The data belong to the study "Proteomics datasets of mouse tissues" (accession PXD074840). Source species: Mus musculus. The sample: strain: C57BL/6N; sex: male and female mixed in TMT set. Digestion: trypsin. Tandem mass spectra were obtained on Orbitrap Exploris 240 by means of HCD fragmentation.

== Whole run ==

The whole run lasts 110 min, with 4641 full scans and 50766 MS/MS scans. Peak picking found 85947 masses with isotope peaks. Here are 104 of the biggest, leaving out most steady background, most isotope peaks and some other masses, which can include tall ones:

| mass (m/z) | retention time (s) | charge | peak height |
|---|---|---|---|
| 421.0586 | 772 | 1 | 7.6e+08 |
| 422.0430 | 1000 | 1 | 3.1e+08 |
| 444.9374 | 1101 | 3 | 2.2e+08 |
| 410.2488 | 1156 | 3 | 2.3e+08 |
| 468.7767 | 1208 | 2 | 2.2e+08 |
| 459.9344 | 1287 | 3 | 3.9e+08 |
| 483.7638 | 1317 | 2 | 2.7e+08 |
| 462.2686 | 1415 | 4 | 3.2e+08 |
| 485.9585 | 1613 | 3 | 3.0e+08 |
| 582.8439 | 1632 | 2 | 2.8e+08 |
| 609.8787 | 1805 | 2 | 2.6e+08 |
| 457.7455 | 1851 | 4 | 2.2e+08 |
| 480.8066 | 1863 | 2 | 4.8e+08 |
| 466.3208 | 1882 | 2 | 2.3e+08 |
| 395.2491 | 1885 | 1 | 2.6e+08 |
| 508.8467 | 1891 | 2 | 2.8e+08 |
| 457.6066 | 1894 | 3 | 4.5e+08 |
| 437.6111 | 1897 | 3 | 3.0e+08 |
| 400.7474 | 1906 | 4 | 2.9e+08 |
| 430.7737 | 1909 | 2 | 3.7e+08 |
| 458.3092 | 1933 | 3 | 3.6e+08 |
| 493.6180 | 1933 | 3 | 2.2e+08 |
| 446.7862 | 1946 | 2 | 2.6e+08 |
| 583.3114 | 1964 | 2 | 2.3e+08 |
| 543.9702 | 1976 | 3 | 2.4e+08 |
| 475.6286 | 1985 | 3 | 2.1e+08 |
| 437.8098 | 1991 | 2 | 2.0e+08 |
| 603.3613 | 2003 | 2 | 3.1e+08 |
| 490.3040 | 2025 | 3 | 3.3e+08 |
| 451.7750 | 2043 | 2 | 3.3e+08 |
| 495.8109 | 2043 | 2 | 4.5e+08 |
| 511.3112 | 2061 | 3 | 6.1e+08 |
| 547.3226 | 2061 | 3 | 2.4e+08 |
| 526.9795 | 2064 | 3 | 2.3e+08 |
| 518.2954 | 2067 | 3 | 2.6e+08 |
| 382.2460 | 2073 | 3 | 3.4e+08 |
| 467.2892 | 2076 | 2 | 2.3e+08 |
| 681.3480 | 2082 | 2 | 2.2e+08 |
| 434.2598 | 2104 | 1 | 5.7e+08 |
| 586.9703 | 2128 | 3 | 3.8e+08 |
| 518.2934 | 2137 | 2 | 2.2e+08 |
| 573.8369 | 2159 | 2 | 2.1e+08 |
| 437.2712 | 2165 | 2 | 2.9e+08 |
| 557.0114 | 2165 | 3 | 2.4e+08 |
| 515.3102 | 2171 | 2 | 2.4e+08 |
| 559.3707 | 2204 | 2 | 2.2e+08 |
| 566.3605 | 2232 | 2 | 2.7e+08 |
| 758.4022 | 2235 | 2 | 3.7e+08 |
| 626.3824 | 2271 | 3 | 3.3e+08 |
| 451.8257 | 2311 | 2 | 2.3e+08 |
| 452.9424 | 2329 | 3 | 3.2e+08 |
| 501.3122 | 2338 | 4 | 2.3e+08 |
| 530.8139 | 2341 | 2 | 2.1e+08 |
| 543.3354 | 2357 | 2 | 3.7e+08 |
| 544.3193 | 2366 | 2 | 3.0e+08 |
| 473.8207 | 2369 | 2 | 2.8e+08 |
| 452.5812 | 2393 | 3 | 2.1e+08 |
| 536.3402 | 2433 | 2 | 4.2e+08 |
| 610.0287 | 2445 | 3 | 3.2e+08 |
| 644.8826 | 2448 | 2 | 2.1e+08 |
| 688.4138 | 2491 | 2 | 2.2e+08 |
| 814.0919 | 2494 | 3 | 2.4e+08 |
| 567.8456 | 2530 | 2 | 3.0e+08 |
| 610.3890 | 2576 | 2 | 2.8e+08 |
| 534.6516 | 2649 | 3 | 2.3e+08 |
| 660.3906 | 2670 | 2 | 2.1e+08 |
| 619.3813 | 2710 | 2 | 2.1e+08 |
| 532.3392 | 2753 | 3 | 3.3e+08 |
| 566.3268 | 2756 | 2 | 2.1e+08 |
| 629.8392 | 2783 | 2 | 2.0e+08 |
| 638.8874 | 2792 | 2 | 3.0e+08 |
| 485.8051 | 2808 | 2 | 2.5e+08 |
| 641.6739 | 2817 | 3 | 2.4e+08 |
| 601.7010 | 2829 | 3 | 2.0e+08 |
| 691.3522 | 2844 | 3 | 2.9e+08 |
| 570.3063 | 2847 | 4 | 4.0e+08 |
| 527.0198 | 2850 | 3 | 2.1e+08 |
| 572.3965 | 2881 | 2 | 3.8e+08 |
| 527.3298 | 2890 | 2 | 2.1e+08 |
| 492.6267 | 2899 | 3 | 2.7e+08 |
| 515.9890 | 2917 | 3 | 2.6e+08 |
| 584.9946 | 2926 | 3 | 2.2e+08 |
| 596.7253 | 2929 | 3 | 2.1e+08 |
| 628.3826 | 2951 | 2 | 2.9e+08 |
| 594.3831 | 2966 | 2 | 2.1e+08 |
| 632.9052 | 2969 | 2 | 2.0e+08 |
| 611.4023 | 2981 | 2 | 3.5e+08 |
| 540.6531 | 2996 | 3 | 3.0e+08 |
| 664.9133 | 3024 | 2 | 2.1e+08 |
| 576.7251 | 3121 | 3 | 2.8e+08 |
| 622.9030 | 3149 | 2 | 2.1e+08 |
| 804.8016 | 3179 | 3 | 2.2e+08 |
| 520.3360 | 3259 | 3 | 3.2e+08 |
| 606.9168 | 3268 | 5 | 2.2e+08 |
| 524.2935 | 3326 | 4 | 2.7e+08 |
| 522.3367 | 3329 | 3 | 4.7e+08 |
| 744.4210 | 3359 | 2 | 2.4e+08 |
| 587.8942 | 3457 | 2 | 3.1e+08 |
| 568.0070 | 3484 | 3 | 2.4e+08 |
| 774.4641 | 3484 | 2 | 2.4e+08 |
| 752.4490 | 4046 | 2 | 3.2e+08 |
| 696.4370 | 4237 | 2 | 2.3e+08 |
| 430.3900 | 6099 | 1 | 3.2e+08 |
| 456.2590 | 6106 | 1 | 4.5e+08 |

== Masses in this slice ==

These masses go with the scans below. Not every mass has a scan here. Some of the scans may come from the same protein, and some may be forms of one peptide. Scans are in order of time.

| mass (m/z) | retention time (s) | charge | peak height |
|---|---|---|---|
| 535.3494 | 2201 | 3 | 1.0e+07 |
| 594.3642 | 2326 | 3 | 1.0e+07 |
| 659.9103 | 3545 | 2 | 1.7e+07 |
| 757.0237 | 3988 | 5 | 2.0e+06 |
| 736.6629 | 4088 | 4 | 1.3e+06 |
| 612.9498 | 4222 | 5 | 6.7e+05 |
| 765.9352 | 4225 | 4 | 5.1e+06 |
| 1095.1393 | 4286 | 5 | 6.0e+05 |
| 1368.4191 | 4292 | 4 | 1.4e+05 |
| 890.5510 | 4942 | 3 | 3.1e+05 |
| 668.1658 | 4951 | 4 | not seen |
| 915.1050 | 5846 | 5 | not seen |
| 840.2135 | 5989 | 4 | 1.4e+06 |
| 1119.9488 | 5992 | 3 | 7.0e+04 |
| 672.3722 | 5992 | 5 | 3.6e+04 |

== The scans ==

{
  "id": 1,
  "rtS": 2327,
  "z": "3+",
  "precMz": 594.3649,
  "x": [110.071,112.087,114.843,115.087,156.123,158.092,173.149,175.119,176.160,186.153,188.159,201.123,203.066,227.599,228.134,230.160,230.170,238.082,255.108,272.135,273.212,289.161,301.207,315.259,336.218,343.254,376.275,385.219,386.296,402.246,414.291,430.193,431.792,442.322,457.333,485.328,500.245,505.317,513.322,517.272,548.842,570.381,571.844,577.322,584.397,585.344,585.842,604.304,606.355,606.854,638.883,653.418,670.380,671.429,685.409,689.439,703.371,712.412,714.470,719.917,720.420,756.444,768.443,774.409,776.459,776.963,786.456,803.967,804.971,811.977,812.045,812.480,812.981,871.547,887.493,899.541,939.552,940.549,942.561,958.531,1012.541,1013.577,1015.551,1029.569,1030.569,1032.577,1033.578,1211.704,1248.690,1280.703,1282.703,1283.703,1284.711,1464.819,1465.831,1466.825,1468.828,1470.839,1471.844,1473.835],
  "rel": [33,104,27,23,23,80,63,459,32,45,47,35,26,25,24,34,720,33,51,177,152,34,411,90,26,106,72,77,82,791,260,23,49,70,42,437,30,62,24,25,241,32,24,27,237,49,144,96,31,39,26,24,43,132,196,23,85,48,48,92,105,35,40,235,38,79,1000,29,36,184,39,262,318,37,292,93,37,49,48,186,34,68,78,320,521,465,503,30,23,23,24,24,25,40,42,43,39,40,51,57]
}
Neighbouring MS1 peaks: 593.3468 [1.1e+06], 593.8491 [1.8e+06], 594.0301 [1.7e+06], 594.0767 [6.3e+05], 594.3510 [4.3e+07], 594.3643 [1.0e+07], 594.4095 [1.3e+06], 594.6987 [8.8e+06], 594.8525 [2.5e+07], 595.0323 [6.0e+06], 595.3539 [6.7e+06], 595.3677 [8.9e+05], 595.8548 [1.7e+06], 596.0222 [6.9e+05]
Possible identities:
1. [TMT6plex]-IVQDAYK[TMT6plex]EK[TMT6plex]	0.90
Protein: NADP-dependent malic enzyme (Me1, P06801)
Assignments: 230.170 = tag ion, 315.259 = a1, 343.254 = b1, 376.275 = y1, 431.792 = y3^2+, 442.322 = b2, 505.317 = y2, 513.322 = y4^2+, 548.842 = y5^2+, 570.381 = b3, 606.355 = y6^2+, 606.854 = y6^2+ 13C, 638.883 = b7^2+, 670.380 = y7^2+, 685.409 = b4, 719.917 = y8^2+, 720.420 = y8^2+ 13C, 756.444 = b5, 1211.704 = y6
Probable second peptide in the scan: [TMT6plex]-ALAVSDLNR (2+), giving 175.119 = y1, 289.161 = y2, 402.246 = y3, 414.291 = b2, 485.328 = b3, 517.272 = y4, 584.397 = b4, 604.304 = y5, 671.429 = b5, 703.371 = y6, 774.409 = y7, 786.456 = b6, 887.493 = y8, 899.541 = b7, 1013.577 = b8

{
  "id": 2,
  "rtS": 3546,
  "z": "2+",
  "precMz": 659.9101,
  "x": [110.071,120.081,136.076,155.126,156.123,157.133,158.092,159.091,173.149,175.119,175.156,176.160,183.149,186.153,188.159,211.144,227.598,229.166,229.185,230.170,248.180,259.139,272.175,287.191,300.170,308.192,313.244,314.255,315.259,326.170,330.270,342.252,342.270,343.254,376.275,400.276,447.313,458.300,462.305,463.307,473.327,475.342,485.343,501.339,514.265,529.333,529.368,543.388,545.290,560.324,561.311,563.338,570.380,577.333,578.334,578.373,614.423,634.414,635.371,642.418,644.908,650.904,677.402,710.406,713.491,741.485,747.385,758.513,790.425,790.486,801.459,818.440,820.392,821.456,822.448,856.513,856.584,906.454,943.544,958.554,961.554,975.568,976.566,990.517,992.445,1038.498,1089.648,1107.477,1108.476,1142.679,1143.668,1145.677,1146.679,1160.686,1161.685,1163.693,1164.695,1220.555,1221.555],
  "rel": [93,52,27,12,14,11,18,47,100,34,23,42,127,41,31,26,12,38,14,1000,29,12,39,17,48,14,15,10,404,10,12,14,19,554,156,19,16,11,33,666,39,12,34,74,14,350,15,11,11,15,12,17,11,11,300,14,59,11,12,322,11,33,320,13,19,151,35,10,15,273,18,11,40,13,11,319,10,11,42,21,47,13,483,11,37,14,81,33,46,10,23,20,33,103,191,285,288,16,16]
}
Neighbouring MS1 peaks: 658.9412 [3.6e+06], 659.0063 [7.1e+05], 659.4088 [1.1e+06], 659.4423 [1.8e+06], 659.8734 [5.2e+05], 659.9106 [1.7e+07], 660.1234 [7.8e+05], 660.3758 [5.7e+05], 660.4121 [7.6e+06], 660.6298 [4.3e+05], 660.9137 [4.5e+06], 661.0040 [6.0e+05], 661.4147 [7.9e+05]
Possible identities:
1. [TMT6plex]-IWLVDSK[TMT6plex]	0.99
Protein: NADP-dependent malic enzyme (Me1, P06801)
Assignments: 159.091 = imm(W), 230.170 = tag ion, 272.175 = internal WL-28, 300.170 = internal WL, 315.259 = a1, 343.254 = b1, 376.275 = y1, 463.307 = y2, 501.339 = a2, 514.265 = internal WLVD, 529.333 = b2, 560.324 = y3-18, 561.311 = y3-17, 578.334 = y3, 614.423 = a3, 642.418 = b3, 650.904 = p-18^2+, 677.402 = y4, 713.491 = a4, 741.485 = b4, 790.486 = y5, 856.513 = b5, 943.544 = b6, 958.554 = y6-18, 976.566 = y6

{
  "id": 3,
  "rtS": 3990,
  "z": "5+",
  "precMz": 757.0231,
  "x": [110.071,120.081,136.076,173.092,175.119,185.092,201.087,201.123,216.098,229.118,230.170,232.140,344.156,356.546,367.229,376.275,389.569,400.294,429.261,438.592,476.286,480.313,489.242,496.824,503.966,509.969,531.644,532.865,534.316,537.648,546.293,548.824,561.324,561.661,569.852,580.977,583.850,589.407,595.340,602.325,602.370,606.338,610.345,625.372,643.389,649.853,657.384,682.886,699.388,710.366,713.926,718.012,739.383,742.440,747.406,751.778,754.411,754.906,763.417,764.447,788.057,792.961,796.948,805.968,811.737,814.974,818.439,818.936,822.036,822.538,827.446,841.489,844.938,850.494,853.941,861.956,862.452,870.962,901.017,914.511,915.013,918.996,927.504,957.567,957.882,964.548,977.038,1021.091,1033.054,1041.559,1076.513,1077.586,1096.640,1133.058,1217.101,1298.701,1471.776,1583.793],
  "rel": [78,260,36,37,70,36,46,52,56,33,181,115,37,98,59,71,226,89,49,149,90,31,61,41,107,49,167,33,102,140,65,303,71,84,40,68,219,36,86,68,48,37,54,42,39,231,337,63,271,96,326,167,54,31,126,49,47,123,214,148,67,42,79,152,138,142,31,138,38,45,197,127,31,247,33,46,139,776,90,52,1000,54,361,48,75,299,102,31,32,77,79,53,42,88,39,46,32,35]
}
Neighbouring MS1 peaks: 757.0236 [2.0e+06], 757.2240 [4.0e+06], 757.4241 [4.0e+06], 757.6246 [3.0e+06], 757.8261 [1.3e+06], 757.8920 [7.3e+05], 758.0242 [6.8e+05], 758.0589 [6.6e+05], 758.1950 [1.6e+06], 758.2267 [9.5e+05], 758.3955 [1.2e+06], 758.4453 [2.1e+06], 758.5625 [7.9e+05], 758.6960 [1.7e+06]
Possible identities:
1. [TMT6plex]-HIDDK[TMT6plex]VFLTTAEVISQQVSDK[TMT6plex]HLQEGR	0.99
Protein: NADP-dependent malic enzyme (Me1, P06801)
Assignments: 110.071 = imm(H), 120.081 = imm(F), 173.092 = internal TA, 175.119 = y1, 201.087 = internal AE, 201.123 = internal IS, 216.098 = internal SQ, 229.118 = internal ID, 230.170 = tag ion, 232.140 = y2, 344.156 = y3-17, 356.546 = b5^3+, 367.229 = b1, 389.569 = b6^3+, 438.592 = b7^3+, 476.286 = b8^3+, 480.313 = b2, 489.242 = y4, 509.969 = b9^3+, 534.316 = b5^2+, 548.824 = y7^2+, 580.977 = y13^3+, 583.850 = b6^2+, 595.340 = b3, 602.325 = y5, 606.338 = y8^2+, 610.345 = b12^3+, 649.853 = y9^2+, 657.384 = b7^2+, 699.388 = y10^2+, 710.366 = b4, 713.926 = b8^2+, 739.383 = y6, 754.411 = y11-18^2+, 754.906 = y11-17^2+, 763.417 = y11^2+, 764.447 = b9^2+, 805.968 = b10-18^2+, 814.974 = b10^2+, 818.439 = y12-18^2+, 818.936 = y12-17^2+, 827.446 = y12^2+, 841.489 = b11-18^2+, 850.494 = b11^2+, 861.956 = y13-18^2+, 862.452 = y13-17^2+, 870.962 = y13^2+, 915.013 = b12^2+, 918.996 = y14-17^2+, 927.504 = y14^2+, 964.548 = b13^2+, 977.038 = y15^2+, 1021.091 = b14^2+, 1033.054 = y16-17^2+, 1041.559 = y16^2+, 1096.640 = y7, 1298.701 = y9

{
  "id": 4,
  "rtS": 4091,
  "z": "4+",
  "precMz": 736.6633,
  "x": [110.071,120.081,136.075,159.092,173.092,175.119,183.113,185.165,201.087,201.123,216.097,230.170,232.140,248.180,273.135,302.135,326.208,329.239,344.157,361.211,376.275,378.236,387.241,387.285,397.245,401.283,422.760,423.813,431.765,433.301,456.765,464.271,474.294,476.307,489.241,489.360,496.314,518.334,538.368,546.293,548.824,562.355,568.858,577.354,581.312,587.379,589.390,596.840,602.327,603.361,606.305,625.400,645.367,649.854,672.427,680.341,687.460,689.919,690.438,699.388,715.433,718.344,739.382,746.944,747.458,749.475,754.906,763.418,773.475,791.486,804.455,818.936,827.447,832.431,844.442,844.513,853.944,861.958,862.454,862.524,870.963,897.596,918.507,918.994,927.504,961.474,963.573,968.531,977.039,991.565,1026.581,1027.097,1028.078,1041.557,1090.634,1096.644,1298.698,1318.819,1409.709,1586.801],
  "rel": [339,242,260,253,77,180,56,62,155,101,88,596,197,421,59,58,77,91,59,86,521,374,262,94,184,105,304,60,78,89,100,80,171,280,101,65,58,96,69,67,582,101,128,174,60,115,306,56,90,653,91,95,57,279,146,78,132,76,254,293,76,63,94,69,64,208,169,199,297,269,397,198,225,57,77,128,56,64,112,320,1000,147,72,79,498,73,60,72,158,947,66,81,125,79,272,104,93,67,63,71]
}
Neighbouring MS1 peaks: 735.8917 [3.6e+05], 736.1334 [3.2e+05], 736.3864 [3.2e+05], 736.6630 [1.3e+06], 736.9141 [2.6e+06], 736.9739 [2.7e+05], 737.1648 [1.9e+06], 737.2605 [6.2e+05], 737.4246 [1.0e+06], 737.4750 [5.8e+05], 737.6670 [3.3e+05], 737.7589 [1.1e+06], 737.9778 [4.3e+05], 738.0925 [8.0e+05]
Relative to scan 3, this peptide measures about 837.46 Da lighter. Shared peaks include that scan's y9^2+, y10^2+, y11^2+, y12^2+, y13^2+, y14^2+, y15^2+ and y16^2+.
Possible identities:
1. [TMT6plex]-VFLTTAEVISQQVSDK[TMT6plex]HLQEGR	0.99
Protein: NADP-dependent malic enzyme (Me1, P06801)
Assignments: 110.071 = imm(H), 120.081 = imm(F), 173.092 = internal TA, 175.119 = y1, 183.113 = internal IS-18, 201.087 = internal AE, 201.123 = internal IS, 216.097 = internal SQ, 230.170 = tag ion, 232.140 = y2, 302.135 = internal TAE, 329.239 = b1, 344.157 = y3-17, 476.307 = b2, 489.241 = y4, 548.824 = y7^2+, 589.390 = b3, 602.327 = y5, 649.854 = y9^2+, 672.427 = b4-18, 690.438 = b4, 699.388 = y10^2+, 739.382 = y6, 754.906 = y11-17^2+, 763.418 = y11^2+, 773.475 = b5-18, 791.486 = b5, 818.936 = y12-17^2+, 827.447 = y12^2+, 844.513 = b6-18, 861.958 = y13-18^2+, 862.454 = y13-17^2+, 862.524 = b6, 870.963 = y13^2+, 918.507 = y14-18^2+, 918.994 = y14-17^2+, 927.504 = y14^2+, 963.573 = a7, 968.531 = y15-17^2+, 977.039 = y15^2+, 991.565 = b7, 1041.557 = y16^2+, 1090.634 = b8, 1096.644 = y7, 1298.698 = y9

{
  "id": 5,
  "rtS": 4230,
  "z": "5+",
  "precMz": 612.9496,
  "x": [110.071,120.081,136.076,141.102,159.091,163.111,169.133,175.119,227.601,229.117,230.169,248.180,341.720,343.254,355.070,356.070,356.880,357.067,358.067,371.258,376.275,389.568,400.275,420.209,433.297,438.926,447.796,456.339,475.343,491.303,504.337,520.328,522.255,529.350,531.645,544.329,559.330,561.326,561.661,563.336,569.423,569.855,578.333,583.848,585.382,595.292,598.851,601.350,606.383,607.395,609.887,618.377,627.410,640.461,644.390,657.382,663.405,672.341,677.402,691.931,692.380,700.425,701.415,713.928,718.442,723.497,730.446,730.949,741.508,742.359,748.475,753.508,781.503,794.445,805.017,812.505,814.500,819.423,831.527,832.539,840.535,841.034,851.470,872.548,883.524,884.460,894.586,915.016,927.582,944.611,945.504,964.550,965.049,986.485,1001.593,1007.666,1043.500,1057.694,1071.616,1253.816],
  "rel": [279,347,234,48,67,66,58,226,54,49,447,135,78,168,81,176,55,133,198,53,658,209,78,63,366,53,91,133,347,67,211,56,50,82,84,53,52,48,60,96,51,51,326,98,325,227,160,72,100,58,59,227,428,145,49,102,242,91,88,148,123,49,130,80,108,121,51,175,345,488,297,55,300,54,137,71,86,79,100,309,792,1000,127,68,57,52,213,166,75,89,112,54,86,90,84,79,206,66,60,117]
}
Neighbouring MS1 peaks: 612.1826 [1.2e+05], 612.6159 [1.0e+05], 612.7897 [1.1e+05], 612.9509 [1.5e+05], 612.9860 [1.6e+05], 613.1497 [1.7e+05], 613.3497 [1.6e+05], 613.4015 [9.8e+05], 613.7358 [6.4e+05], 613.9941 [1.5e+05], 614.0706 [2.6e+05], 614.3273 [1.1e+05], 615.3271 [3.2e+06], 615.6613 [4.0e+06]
Against scan 3, this peptide measures about 720.37 Da lighter. The peaks in common include that scan's b6^2+, b6^3+, b7^2+, b8^2+, b12^2+ and b13^2+. Shifted by that mass: that scan's y7 to 376.275 (y1 here), y9 to 578.333 (y3 here).
Possible identities:
1. [TMT6plex]-HIDDK[TMT6plex]VFLTTAEVISQQVSDK[TMT6plex]	0.90
Protein: NADP-dependent malic enzyme (Me1, P06801)
Assignments: 110.071 = imm(H), 120.081 = imm(F), 230.169 = tag ion, 376.275 = y1, 389.568 = b6^3+, 491.303 = y2, 578.333 = y3, 583.848 = b6^2+, 657.382 = b7^2+, 677.402 = y4, 713.928 = b8^2+, 915.016 = b12^2+, 964.550 = b13^2+, 965.049 = b13^2+ 13C
Probable second peptide in the scan: [TMT6plex]-LLEPVLLLGK[TMT6plex]ER (3+), giving 175.119 = y1, 456.339 = b2, 585.382 = b3, 718.442 = y4, 781.503 = b5, 831.527 = y5, 894.586 = b6, 944.611 = y6, 1007.666 = b7, 1057.694 = y7, 1253.816 = y9

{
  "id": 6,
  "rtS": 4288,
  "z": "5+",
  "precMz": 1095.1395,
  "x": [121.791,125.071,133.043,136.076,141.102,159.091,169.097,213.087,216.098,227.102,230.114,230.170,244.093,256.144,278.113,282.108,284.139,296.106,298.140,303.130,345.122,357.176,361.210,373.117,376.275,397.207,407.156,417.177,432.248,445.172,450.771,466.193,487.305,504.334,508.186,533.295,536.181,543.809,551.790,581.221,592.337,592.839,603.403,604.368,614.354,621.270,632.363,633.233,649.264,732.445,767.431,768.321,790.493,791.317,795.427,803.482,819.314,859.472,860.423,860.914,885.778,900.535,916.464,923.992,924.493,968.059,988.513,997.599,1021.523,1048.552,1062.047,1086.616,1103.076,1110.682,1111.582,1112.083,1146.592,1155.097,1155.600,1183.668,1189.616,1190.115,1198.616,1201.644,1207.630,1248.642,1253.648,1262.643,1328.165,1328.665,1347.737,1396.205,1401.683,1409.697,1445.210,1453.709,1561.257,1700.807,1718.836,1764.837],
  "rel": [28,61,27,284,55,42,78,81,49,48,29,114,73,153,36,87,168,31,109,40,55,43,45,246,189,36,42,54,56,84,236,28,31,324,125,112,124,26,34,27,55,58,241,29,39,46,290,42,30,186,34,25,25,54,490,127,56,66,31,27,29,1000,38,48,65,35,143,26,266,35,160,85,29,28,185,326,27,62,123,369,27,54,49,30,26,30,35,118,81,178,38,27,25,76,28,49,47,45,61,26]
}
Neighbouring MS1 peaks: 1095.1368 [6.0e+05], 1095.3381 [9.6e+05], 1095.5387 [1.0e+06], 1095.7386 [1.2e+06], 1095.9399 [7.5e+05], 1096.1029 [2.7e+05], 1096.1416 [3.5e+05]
Possible identities:
1. [TMT6plex]-MATVYPEPQNK[TMT6plex]EEFVSSQMYSTNYDQILPDC[Carbamidomethyl]YPWPAEVQK[TMT6plex] isolated at M+1	0.95
Protein: NADP-dependent malic enzyme (Me1, P06801)
Assignments: 133.043 = imm(C(cam)), 136.076 = imm(Y), 141.102 = internal PA-28, 159.091 = imm(W), 169.097 = internal PA, 213.087 = internal PD, 216.098 = internal SQ, 227.102 = internal PE, 230.170 = tag ion, 244.093 = internal DQ, 256.144 = internal PW-28, 278.113 = internal NY, 284.139 = internal PW, 298.140 = internal PAE, 303.130 = internal SSQ, 357.176 = internal DQI, 361.210 = b1, 373.117 = internal PDC[Carbamidomethyl], 376.275 = y1, 397.207 = internal PAEV, 407.156 = internal YDQ, 432.248 = b2, 450.771 = y6^2+, 466.193 = internal YSTN, 487.305 = y2-17, 504.334 = y2, 533.295 = b3, 536.181 = internal PDC[Carbamidomethyl]Y, 543.809 = y7^2+, 592.337 = y8^2+, 592.839 = y8^2+ 13C, 603.403 = y3, 604.368 = a4, 614.354 = b4-18, 632.363 = b4, 633.233 = internal PDC[Carbamidomethyl]YP, 732.445 = y4, 767.431 = a5, 795.427 = b5, 803.482 = y5, 819.314 = internal PDC[Carbamidomethyl]YPW, 859.472 = b11^2+, 900.535 = y6, 916.464 = y13^2+, 923.992 = b12^2+, 924.493 = b12^2+ 13C, 988.513 = b13^2+, 1021.523 = b7, 1062.047 = b14^2+, 1086.616 = y7, 1103.076 = b15-17^2+, 1111.582 = b15^2+, 1112.083 = b15^2+ 13C, 1146.592 = b16-17^2+, 1155.097 = b16^2+, 1155.600 = b16^2+ 13C, 1183.668 = y8, 1189.616 = b17-18^2+, 1190.115 = b17-18^2+ 13C, 1198.616 = b17^2+, 1253.648 = b18-18^2+, 1262.643 = b18^2+, 1328.165 = b19^2+, 1328.665 = b19^2+ 13C, 1409.697 = b20^2+, 1718.836 = y12

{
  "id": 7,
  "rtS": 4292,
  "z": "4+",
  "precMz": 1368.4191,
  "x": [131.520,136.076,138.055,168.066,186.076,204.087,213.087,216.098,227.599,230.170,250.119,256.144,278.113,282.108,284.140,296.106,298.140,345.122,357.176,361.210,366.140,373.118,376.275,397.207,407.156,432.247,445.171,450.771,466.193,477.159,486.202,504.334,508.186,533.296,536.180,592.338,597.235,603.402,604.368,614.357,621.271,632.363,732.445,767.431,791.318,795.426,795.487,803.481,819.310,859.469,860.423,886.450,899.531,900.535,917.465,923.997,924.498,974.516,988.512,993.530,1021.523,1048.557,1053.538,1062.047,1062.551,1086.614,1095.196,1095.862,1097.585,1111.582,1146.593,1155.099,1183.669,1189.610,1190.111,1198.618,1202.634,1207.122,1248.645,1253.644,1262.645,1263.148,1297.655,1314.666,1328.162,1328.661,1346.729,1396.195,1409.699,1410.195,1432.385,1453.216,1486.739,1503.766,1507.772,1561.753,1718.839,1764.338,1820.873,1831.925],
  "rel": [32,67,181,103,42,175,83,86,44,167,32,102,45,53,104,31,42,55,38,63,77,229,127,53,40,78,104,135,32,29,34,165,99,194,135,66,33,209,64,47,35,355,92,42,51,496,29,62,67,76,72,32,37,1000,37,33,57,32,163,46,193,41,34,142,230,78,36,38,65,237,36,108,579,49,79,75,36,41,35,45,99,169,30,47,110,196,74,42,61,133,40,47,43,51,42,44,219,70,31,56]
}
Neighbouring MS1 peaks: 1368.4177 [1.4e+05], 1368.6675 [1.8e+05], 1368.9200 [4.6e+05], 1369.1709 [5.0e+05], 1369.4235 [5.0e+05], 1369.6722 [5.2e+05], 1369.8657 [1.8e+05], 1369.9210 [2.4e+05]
Possible identities:
1. [TMT6plex]-MATVYPEPQNK[TMT6plex]EEFVSSQMYSTNYDQILPDC[Carbamidomethyl]YPWPAEVQK[TMT6plex]	0.99
Protein: NADP-dependent malic enzyme (Me1, P06801)
Assignments: 136.076 = imm(Y), 213.087 = internal PD, 216.098 = internal SQ, 230.170 = tag ion, 250.119 = internal NY-28, 256.144 = internal PW-28, 278.113 = internal NY, 284.140 = internal PW, 298.140 = internal PAE, 357.176 = internal DQI, 361.210 = b1, 373.118 = internal PDC[Carbamidomethyl], 376.275 = y1, 397.207 = internal PAEV, 407.156 = internal YDQ, 432.247 = b2, 450.771 = y6^2+, 466.193 = internal YSTN, 486.202 = internal LPDC[Carbamidomethyl], 504.334 = y2, 533.296 = b3, 536.180 = internal PDC[Carbamidomethyl]Y, 592.338 = y8^2+, 603.402 = y3, 604.368 = a4, 614.357 = b4-18, 632.363 = b4, 732.445 = y4, 767.431 = a5, 795.426 = b5, 803.481 = y5, 819.310 = internal PDC[Carbamidomethyl]YPW, 859.469 = b11^2+, 900.535 = y6, 923.997 = b12^2+, 924.498 = b12^2+ 13C, 988.512 = b13^2+, 993.530 = a7, 1021.523 = b7, 1053.538 = b14-17^2+, 1062.047 = b14^2+, 1062.551 = b14^2+ 13C, 1086.614 = y7, 1111.582 = b15^2+, 1146.593 = b16-17^2+, 1155.099 = b16^2+, 1183.669 = y8, 1189.610 = b17-18^2+, 1190.111 = b17-17^2+, 1198.618 = b17^2+, 1253.644 = b18-18^2+, 1262.645 = b18^2+, 1263.148 = b18^2+ 13C, 1328.162 = b19^2+, 1328.661 = b19^2+ 13C, 1346.729 = y9, 1409.699 = b20^2+, 1410.195 = b20^2+ 13C, 1453.216 = b21^2+, 1718.839 = y12, 1831.925 = y13

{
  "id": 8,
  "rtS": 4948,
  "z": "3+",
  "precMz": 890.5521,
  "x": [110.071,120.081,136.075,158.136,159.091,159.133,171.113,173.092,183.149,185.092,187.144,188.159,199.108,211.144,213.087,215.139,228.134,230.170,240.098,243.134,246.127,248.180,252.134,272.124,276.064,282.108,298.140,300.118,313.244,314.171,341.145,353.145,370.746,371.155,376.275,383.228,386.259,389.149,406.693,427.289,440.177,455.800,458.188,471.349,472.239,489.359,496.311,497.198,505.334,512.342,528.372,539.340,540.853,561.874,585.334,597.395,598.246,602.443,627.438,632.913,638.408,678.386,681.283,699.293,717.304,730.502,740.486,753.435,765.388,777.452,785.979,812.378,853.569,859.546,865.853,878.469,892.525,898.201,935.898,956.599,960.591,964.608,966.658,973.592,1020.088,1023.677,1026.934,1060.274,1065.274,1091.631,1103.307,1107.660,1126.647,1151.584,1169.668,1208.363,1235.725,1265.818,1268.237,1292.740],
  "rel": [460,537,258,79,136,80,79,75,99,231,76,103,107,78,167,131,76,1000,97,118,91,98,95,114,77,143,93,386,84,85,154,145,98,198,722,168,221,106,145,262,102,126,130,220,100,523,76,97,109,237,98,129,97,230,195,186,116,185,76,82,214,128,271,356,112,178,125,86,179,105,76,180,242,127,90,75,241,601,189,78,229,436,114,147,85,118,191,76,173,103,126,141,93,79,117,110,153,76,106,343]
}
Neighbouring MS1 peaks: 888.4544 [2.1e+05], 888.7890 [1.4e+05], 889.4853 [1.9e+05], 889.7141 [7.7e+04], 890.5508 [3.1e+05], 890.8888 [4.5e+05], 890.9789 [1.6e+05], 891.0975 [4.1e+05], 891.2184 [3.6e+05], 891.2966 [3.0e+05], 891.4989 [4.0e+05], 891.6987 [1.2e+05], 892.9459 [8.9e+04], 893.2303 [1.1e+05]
Possible identities:
1. IK[TMT6plex]PTALIGVAAIGGAFTEQILK[TMT6plex]	0.99
Protein: NADP-dependent malic enzyme (Me1, P06801)
Assignments: 120.081 = imm(F), 228.134 = internal GVA, 230.170 = tag ion, 370.746 = b5^2+, 376.275 = y1, 383.228 = internal PTAL, 427.289 = b6^2+, 471.349 = b2, 472.239 = internal TEQI, 489.359 = y2, 496.311 = internal PTALI, 512.342 = b8^2+, 561.874 = b9^2+, 597.395 = b10^2+, 602.443 = y3, 632.913 = b11^2+, 730.502 = y4, 740.486 = b5, 853.569 = b6, 859.546 = y5, 960.591 = y6, 966.658 = b7, 1023.677 = b8, 1091.631 = y20-17^2+, 1107.660 = y7, 1235.725 = y9, 1292.740 = y10

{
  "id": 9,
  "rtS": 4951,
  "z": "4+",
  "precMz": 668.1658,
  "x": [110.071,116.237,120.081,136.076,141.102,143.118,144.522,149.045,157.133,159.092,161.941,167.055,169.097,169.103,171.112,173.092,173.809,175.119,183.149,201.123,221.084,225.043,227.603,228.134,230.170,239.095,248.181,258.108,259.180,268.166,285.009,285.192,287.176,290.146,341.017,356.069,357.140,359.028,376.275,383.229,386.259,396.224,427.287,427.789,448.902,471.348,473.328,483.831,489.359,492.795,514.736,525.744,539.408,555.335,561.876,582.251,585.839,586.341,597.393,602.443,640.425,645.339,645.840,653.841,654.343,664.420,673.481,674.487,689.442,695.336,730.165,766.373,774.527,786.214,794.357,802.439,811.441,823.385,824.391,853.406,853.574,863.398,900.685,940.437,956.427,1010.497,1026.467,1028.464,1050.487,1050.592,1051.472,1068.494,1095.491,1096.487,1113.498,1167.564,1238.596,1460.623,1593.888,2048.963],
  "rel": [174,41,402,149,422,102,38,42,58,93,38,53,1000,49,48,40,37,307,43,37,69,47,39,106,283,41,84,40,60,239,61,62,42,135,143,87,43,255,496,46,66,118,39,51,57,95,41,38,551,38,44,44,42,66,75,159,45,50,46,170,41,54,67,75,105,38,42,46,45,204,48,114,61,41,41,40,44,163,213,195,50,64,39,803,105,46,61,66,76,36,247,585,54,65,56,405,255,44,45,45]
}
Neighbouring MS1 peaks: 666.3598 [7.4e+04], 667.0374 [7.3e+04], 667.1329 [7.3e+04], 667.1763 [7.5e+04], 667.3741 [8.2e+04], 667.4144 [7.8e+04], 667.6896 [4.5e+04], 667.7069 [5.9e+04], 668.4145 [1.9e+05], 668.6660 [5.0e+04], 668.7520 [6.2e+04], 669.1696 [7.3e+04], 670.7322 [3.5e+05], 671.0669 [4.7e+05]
Same neutral mass as scan 8, in a different charge state and at about the same time. Shared peaks include that scan's b2, b6, b6^2+, b9^2+, b10^2+, y1, y2 and y3.
Possible identities:
1. IK[TMT6plex]PTALIGVAAIGGAFTEQILK[TMT6plex]	0.90
Protein: NADP-dependent malic enzyme (Me1, P06801)
Assignments: 120.081 = imm(F), 230.170 = tag ion, 376.275 = y1, 427.287 = b6^2+, 471.348 = b2, 483.831 = b7^2+, 489.359 = y2, 561.876 = b9^2+, 597.393 = b10^2+, 602.443 = y3, 853.574 = b6

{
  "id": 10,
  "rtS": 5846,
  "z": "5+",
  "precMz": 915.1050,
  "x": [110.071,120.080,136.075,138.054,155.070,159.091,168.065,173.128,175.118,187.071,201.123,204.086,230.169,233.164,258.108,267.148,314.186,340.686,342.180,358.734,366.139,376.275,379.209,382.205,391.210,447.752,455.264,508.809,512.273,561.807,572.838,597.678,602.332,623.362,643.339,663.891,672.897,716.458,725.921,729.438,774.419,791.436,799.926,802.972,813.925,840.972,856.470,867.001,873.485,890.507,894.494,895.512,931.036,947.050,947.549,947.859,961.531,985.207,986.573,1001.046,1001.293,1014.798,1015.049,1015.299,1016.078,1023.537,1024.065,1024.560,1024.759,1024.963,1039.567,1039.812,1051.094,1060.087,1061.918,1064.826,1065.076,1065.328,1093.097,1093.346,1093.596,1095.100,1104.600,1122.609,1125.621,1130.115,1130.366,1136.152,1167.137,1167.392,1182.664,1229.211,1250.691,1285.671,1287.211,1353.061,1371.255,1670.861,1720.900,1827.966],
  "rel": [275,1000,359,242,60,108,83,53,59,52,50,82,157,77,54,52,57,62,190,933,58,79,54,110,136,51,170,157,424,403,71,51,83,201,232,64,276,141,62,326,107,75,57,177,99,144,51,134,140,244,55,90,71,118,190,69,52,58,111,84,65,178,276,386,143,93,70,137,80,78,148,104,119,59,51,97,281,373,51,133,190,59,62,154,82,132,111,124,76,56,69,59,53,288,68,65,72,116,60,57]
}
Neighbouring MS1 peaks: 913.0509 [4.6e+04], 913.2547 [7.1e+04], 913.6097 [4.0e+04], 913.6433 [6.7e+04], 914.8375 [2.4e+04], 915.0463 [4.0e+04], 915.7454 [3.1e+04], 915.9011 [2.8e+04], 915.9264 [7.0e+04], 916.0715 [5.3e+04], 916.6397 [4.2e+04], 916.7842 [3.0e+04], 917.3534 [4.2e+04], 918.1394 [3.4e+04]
Possible identities:
1. [TMT6plex]-LSDQTVLFQGAGEAALGIAHLVVMAMEK[TMT6plex]EGLSK[TMT6plex]ENAR	0.60
Protein: NADP-dependent malic enzyme (Me1, P06801), if the peptide is right
Assignments: 110.071 = imm(H), 120.080 = imm(F), 175.118 = y1, 230.169 = tag ion, 774.419 = b5, 856.470 = b6-17, 873.485 = b6, 895.512 = y20^3+, 986.573 = b7, 1125.621 = y16^2+, 1250.691 = y18^2+, 1371.255 = y21^2+

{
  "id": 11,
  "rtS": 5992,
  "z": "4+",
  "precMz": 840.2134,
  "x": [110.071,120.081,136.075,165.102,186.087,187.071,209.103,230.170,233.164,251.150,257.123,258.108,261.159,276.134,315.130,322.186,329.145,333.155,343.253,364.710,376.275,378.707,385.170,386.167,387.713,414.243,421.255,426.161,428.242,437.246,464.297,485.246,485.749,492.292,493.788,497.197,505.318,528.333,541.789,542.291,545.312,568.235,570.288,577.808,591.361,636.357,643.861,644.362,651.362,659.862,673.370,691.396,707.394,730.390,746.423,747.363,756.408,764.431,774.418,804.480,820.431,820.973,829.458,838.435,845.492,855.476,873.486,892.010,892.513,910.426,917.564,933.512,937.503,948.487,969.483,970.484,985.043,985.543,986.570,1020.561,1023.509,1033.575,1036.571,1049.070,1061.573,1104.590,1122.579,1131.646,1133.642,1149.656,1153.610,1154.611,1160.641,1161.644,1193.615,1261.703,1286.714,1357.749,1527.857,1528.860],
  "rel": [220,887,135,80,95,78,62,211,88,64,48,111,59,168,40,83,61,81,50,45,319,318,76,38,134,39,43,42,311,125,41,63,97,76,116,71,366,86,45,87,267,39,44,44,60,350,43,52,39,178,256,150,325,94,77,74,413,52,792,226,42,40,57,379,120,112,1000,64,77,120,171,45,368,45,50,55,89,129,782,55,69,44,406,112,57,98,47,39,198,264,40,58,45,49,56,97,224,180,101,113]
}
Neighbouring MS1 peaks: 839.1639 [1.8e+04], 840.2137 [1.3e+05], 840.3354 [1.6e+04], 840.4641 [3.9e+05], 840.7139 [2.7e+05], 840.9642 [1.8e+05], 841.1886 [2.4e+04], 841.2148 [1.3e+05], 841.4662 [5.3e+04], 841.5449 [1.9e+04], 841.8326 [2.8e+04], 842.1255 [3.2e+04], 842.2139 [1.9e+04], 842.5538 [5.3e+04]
Possible identities:
1. [TMT6plex]-LSDQTVLFQGAGEAALGIAHLVVMAMEK[TMT6plex]	0.99
Protein: NADP-dependent malic enzyme (Me1, P06801)
Assignments: 110.071 = imm(H), 120.081 = imm(F), 186.087 = internal QG, 187.071 = internal GE, 209.103 = internal AH, 230.170 = tag ion, 233.164 = internal LF-28, 251.150 = internal HL, 257.123 = internal QGA, 258.108 = internal AGE, 261.159 = internal LF, 276.134 = internal FQ, 315.130 = internal GAGE, 322.186 = internal IAH, 329.145 = internal AGEA, 333.155 = internal FQG, 343.253 = b1, 376.275 = y1, 421.255 = internal AHLV, 505.318 = y2, 545.312 = b3, 636.357 = y3, 643.861 = y9^2+, 644.362 = y9^2+ 13C, 673.370 = b4, 707.394 = y4, 746.423 = a5, 756.408 = b5-18, 764.431 = y12^2+, 774.418 = b5, 820.431 = y5-18, 820.973 = y13^2+, 838.435 = y5, 845.492 = a6, 855.476 = b6-18, 873.486 = b6, 892.010 = y15^2+, 892.513 = y15^2+ 13C, 937.503 = y6, 985.043 = y17^2+, 985.543 = y17^2+ 13C, 986.570 = b7, 1020.561 = y18^2+, 1036.571 = y7, 1049.070 = y19^2+, 1104.590 = y20-17^2+, 1131.646 = y8-18, 1133.642 = b8, 1149.656 = y8, 1161.644 = b21^2+, 1261.703 = b9, 1286.714 = y9, 1357.749 = y10, 1527.857 = y12, 1528.860 = y12 13C

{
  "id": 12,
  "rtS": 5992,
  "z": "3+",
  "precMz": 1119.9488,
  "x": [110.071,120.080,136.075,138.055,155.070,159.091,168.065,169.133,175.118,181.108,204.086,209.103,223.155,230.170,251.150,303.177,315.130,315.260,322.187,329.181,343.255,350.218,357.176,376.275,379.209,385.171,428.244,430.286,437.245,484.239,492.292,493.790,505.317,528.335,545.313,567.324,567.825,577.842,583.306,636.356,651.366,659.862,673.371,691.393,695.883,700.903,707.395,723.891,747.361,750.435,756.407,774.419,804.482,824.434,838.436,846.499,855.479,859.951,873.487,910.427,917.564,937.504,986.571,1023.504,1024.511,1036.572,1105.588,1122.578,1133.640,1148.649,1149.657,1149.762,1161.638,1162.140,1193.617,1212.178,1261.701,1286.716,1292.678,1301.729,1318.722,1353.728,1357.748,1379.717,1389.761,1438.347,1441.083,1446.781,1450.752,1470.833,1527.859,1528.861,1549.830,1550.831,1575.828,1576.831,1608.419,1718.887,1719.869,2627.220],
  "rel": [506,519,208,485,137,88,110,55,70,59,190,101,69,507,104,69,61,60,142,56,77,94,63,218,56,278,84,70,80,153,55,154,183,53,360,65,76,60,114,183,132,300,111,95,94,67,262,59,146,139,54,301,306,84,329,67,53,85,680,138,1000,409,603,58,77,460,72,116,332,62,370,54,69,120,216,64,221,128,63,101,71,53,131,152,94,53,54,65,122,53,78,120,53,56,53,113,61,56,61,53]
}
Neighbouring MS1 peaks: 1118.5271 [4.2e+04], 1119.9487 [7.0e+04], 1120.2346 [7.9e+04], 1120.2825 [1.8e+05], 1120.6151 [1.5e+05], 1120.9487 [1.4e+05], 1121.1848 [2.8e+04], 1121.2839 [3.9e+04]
Same neutral mass as scan 11, at another charge and at about the same time. Shared peaks include scan 11's y4, y5, y6, y7, y8, y9, y10 and y12.
Possible identities:
1. [TMT6plex]-LSDQTVLFQGAGEAALGIAHLVVMAMEK[TMT6plex]	0.99
Protein: NADP-dependent malic enzyme (Me1, P06801)
Assignments: 110.071 = imm(H), 120.080 = imm(F), 181.108 = internal AH-28, 209.103 = internal AH, 223.155 = internal HL-28, 230.170 = tag ion, 251.150 = internal HL, 315.130 = internal GAGE, 315.260 = a1, 322.187 = internal IAH, 329.181 = internal QTV, 343.255 = b1, 350.218 = internal HLV, 376.275 = y1, 379.209 = internal GIAH, 430.286 = b2, 505.317 = y2, 545.313 = b3, 636.356 = y3, 673.371 = b4, 707.395 = y4, 756.407 = b5-18, 774.419 = b5, 838.436 = y5, 855.479 = b6-18, 873.487 = b6, 937.504 = y6, 986.571 = b7, 1036.572 = y7, 1133.640 = b8, 1149.657 = y8, 1161.638 = b21^2+, 1162.140 = b21^2+ 13C, 1261.701 = b9, 1286.716 = y9, 1318.722 = b10, 1357.748 = y10, 1389.761 = b11, 1446.781 = b12, 1470.833 = y11, 1527.859 = y12, 1528.861 = y12 13C, 1575.828 = b13

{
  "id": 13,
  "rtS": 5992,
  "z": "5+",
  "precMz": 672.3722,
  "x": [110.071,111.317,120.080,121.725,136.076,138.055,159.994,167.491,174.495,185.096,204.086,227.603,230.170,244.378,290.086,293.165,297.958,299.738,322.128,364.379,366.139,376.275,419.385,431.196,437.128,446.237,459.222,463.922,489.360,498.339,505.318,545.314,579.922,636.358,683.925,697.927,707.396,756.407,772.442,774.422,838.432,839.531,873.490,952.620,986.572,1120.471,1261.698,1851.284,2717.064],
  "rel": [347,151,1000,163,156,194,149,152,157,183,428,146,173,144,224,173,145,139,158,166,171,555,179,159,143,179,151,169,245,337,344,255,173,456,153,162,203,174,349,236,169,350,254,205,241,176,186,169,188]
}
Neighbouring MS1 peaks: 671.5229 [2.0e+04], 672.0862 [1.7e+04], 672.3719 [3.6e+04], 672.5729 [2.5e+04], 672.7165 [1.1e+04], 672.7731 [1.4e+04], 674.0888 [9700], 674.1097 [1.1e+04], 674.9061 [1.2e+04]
The same neutral mass as scan 12, in a different charge state and at about the same time. Shared peaks include scan 12's b6, b7, b9, y1, y2, y3, y4 and y5.
Possible identities:
1. [TMT6plex]-LSDQTVLFQGAGEAALGIAHLVVMAMEK[TMT6plex]	0.90
Protein: NADP-dependent malic enzyme (Me1, P06801)
Assignments: 110.071 = imm(H), 120.080 = imm(F), 230.170 = tag ion, 376.275 = y1, 446.237 = internal LFQG, 505.318 = y2, 545.314 = b3, 636.358 = y3, 707.396 = y4, 756.407 = b5-18, 774.422 = b5, 838.432 = y5, 873.490 = b6, 986.572 = b7, 1261.698 = b9

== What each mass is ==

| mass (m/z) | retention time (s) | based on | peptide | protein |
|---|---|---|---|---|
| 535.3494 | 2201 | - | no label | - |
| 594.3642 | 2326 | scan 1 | [TMT6plex]-IVQDAYK[TMT6plex]EK[TMT6plex] | Me1 |
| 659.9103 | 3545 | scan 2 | [TMT6plex]-IWLVDSK[TMT6plex] | Me1 |
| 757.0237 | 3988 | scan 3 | [TMT6plex]-HIDDK[TMT6plex]VFLTTAEVISQQVSDK[TMT6plex]HLQEGR | Me1 |
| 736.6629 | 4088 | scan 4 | [TMT6plex]-VFLTTAEVISQQVSDK[TMT6plex]HLQEGR | Me1 |
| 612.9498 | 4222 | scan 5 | [TMT6plex]-HIDDK[TMT6plex]VFLTTAEVISQQVSDK[TMT6plex] | Me1 |
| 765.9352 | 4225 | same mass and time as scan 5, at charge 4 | [TMT6plex]-HIDDK[TMT6plex]VFLTTAEVISQQVSDK[TMT6plex] | Me1 |
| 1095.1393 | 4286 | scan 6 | [TMT6plex]-MATVYPEPQNK[TMT6plex]EEFVSSQMYSTNYDQILPDC[Carbamidomethyl]YPWPAEVQK[TMT6plex] isolated at M+1 | Me1 |
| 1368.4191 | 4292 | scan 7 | [TMT6plex]-MATVYPEPQNK[TMT6plex]EEFVSSQMYSTNYDQILPDC[Carbamidomethyl]YPWPAEVQK[TMT6plex] | Me1 |
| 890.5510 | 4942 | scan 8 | IK[TMT6plex]PTALIGVAAIGGAFTEQILK[TMT6plex] | Me1 |
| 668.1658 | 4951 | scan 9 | IK[TMT6plex]PTALIGVAAIGGAFTEQILK[TMT6plex] | Me1 |
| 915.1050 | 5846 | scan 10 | [TMT6plex]-LSDQTVLFQGAGEAALGIAHLVVMAMEK[TMT6plex]EGLSK[TMT6plex]ENAR (uncertain) | Me1, if the peptide is right |
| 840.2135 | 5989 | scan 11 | [TMT6plex]-LSDQTVLFQGAGEAALGIAHLVVMAMEK[TMT6plex] | Me1 |
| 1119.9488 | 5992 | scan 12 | [TMT6plex]-LSDQTVLFQGAGEAALGIAHLVVMAMEK[TMT6plex] | Me1 |
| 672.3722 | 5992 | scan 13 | [TMT6plex]-LSDQTVLFQGAGEAALGIAHLVVMAMEK[TMT6plex] | Me1 |

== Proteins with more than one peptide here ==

- Scans 1, 2, 3, 4, 5, 6, 7, 8, 9, 11, 12 and 13: 8 peptides of NADP-dependent malic enzyme (Me1, P06801). These scans cover residues 292-319, 331-337, 371-392, 472-498 and 517-565 of its 572 residues. Scan 10 may belong here too.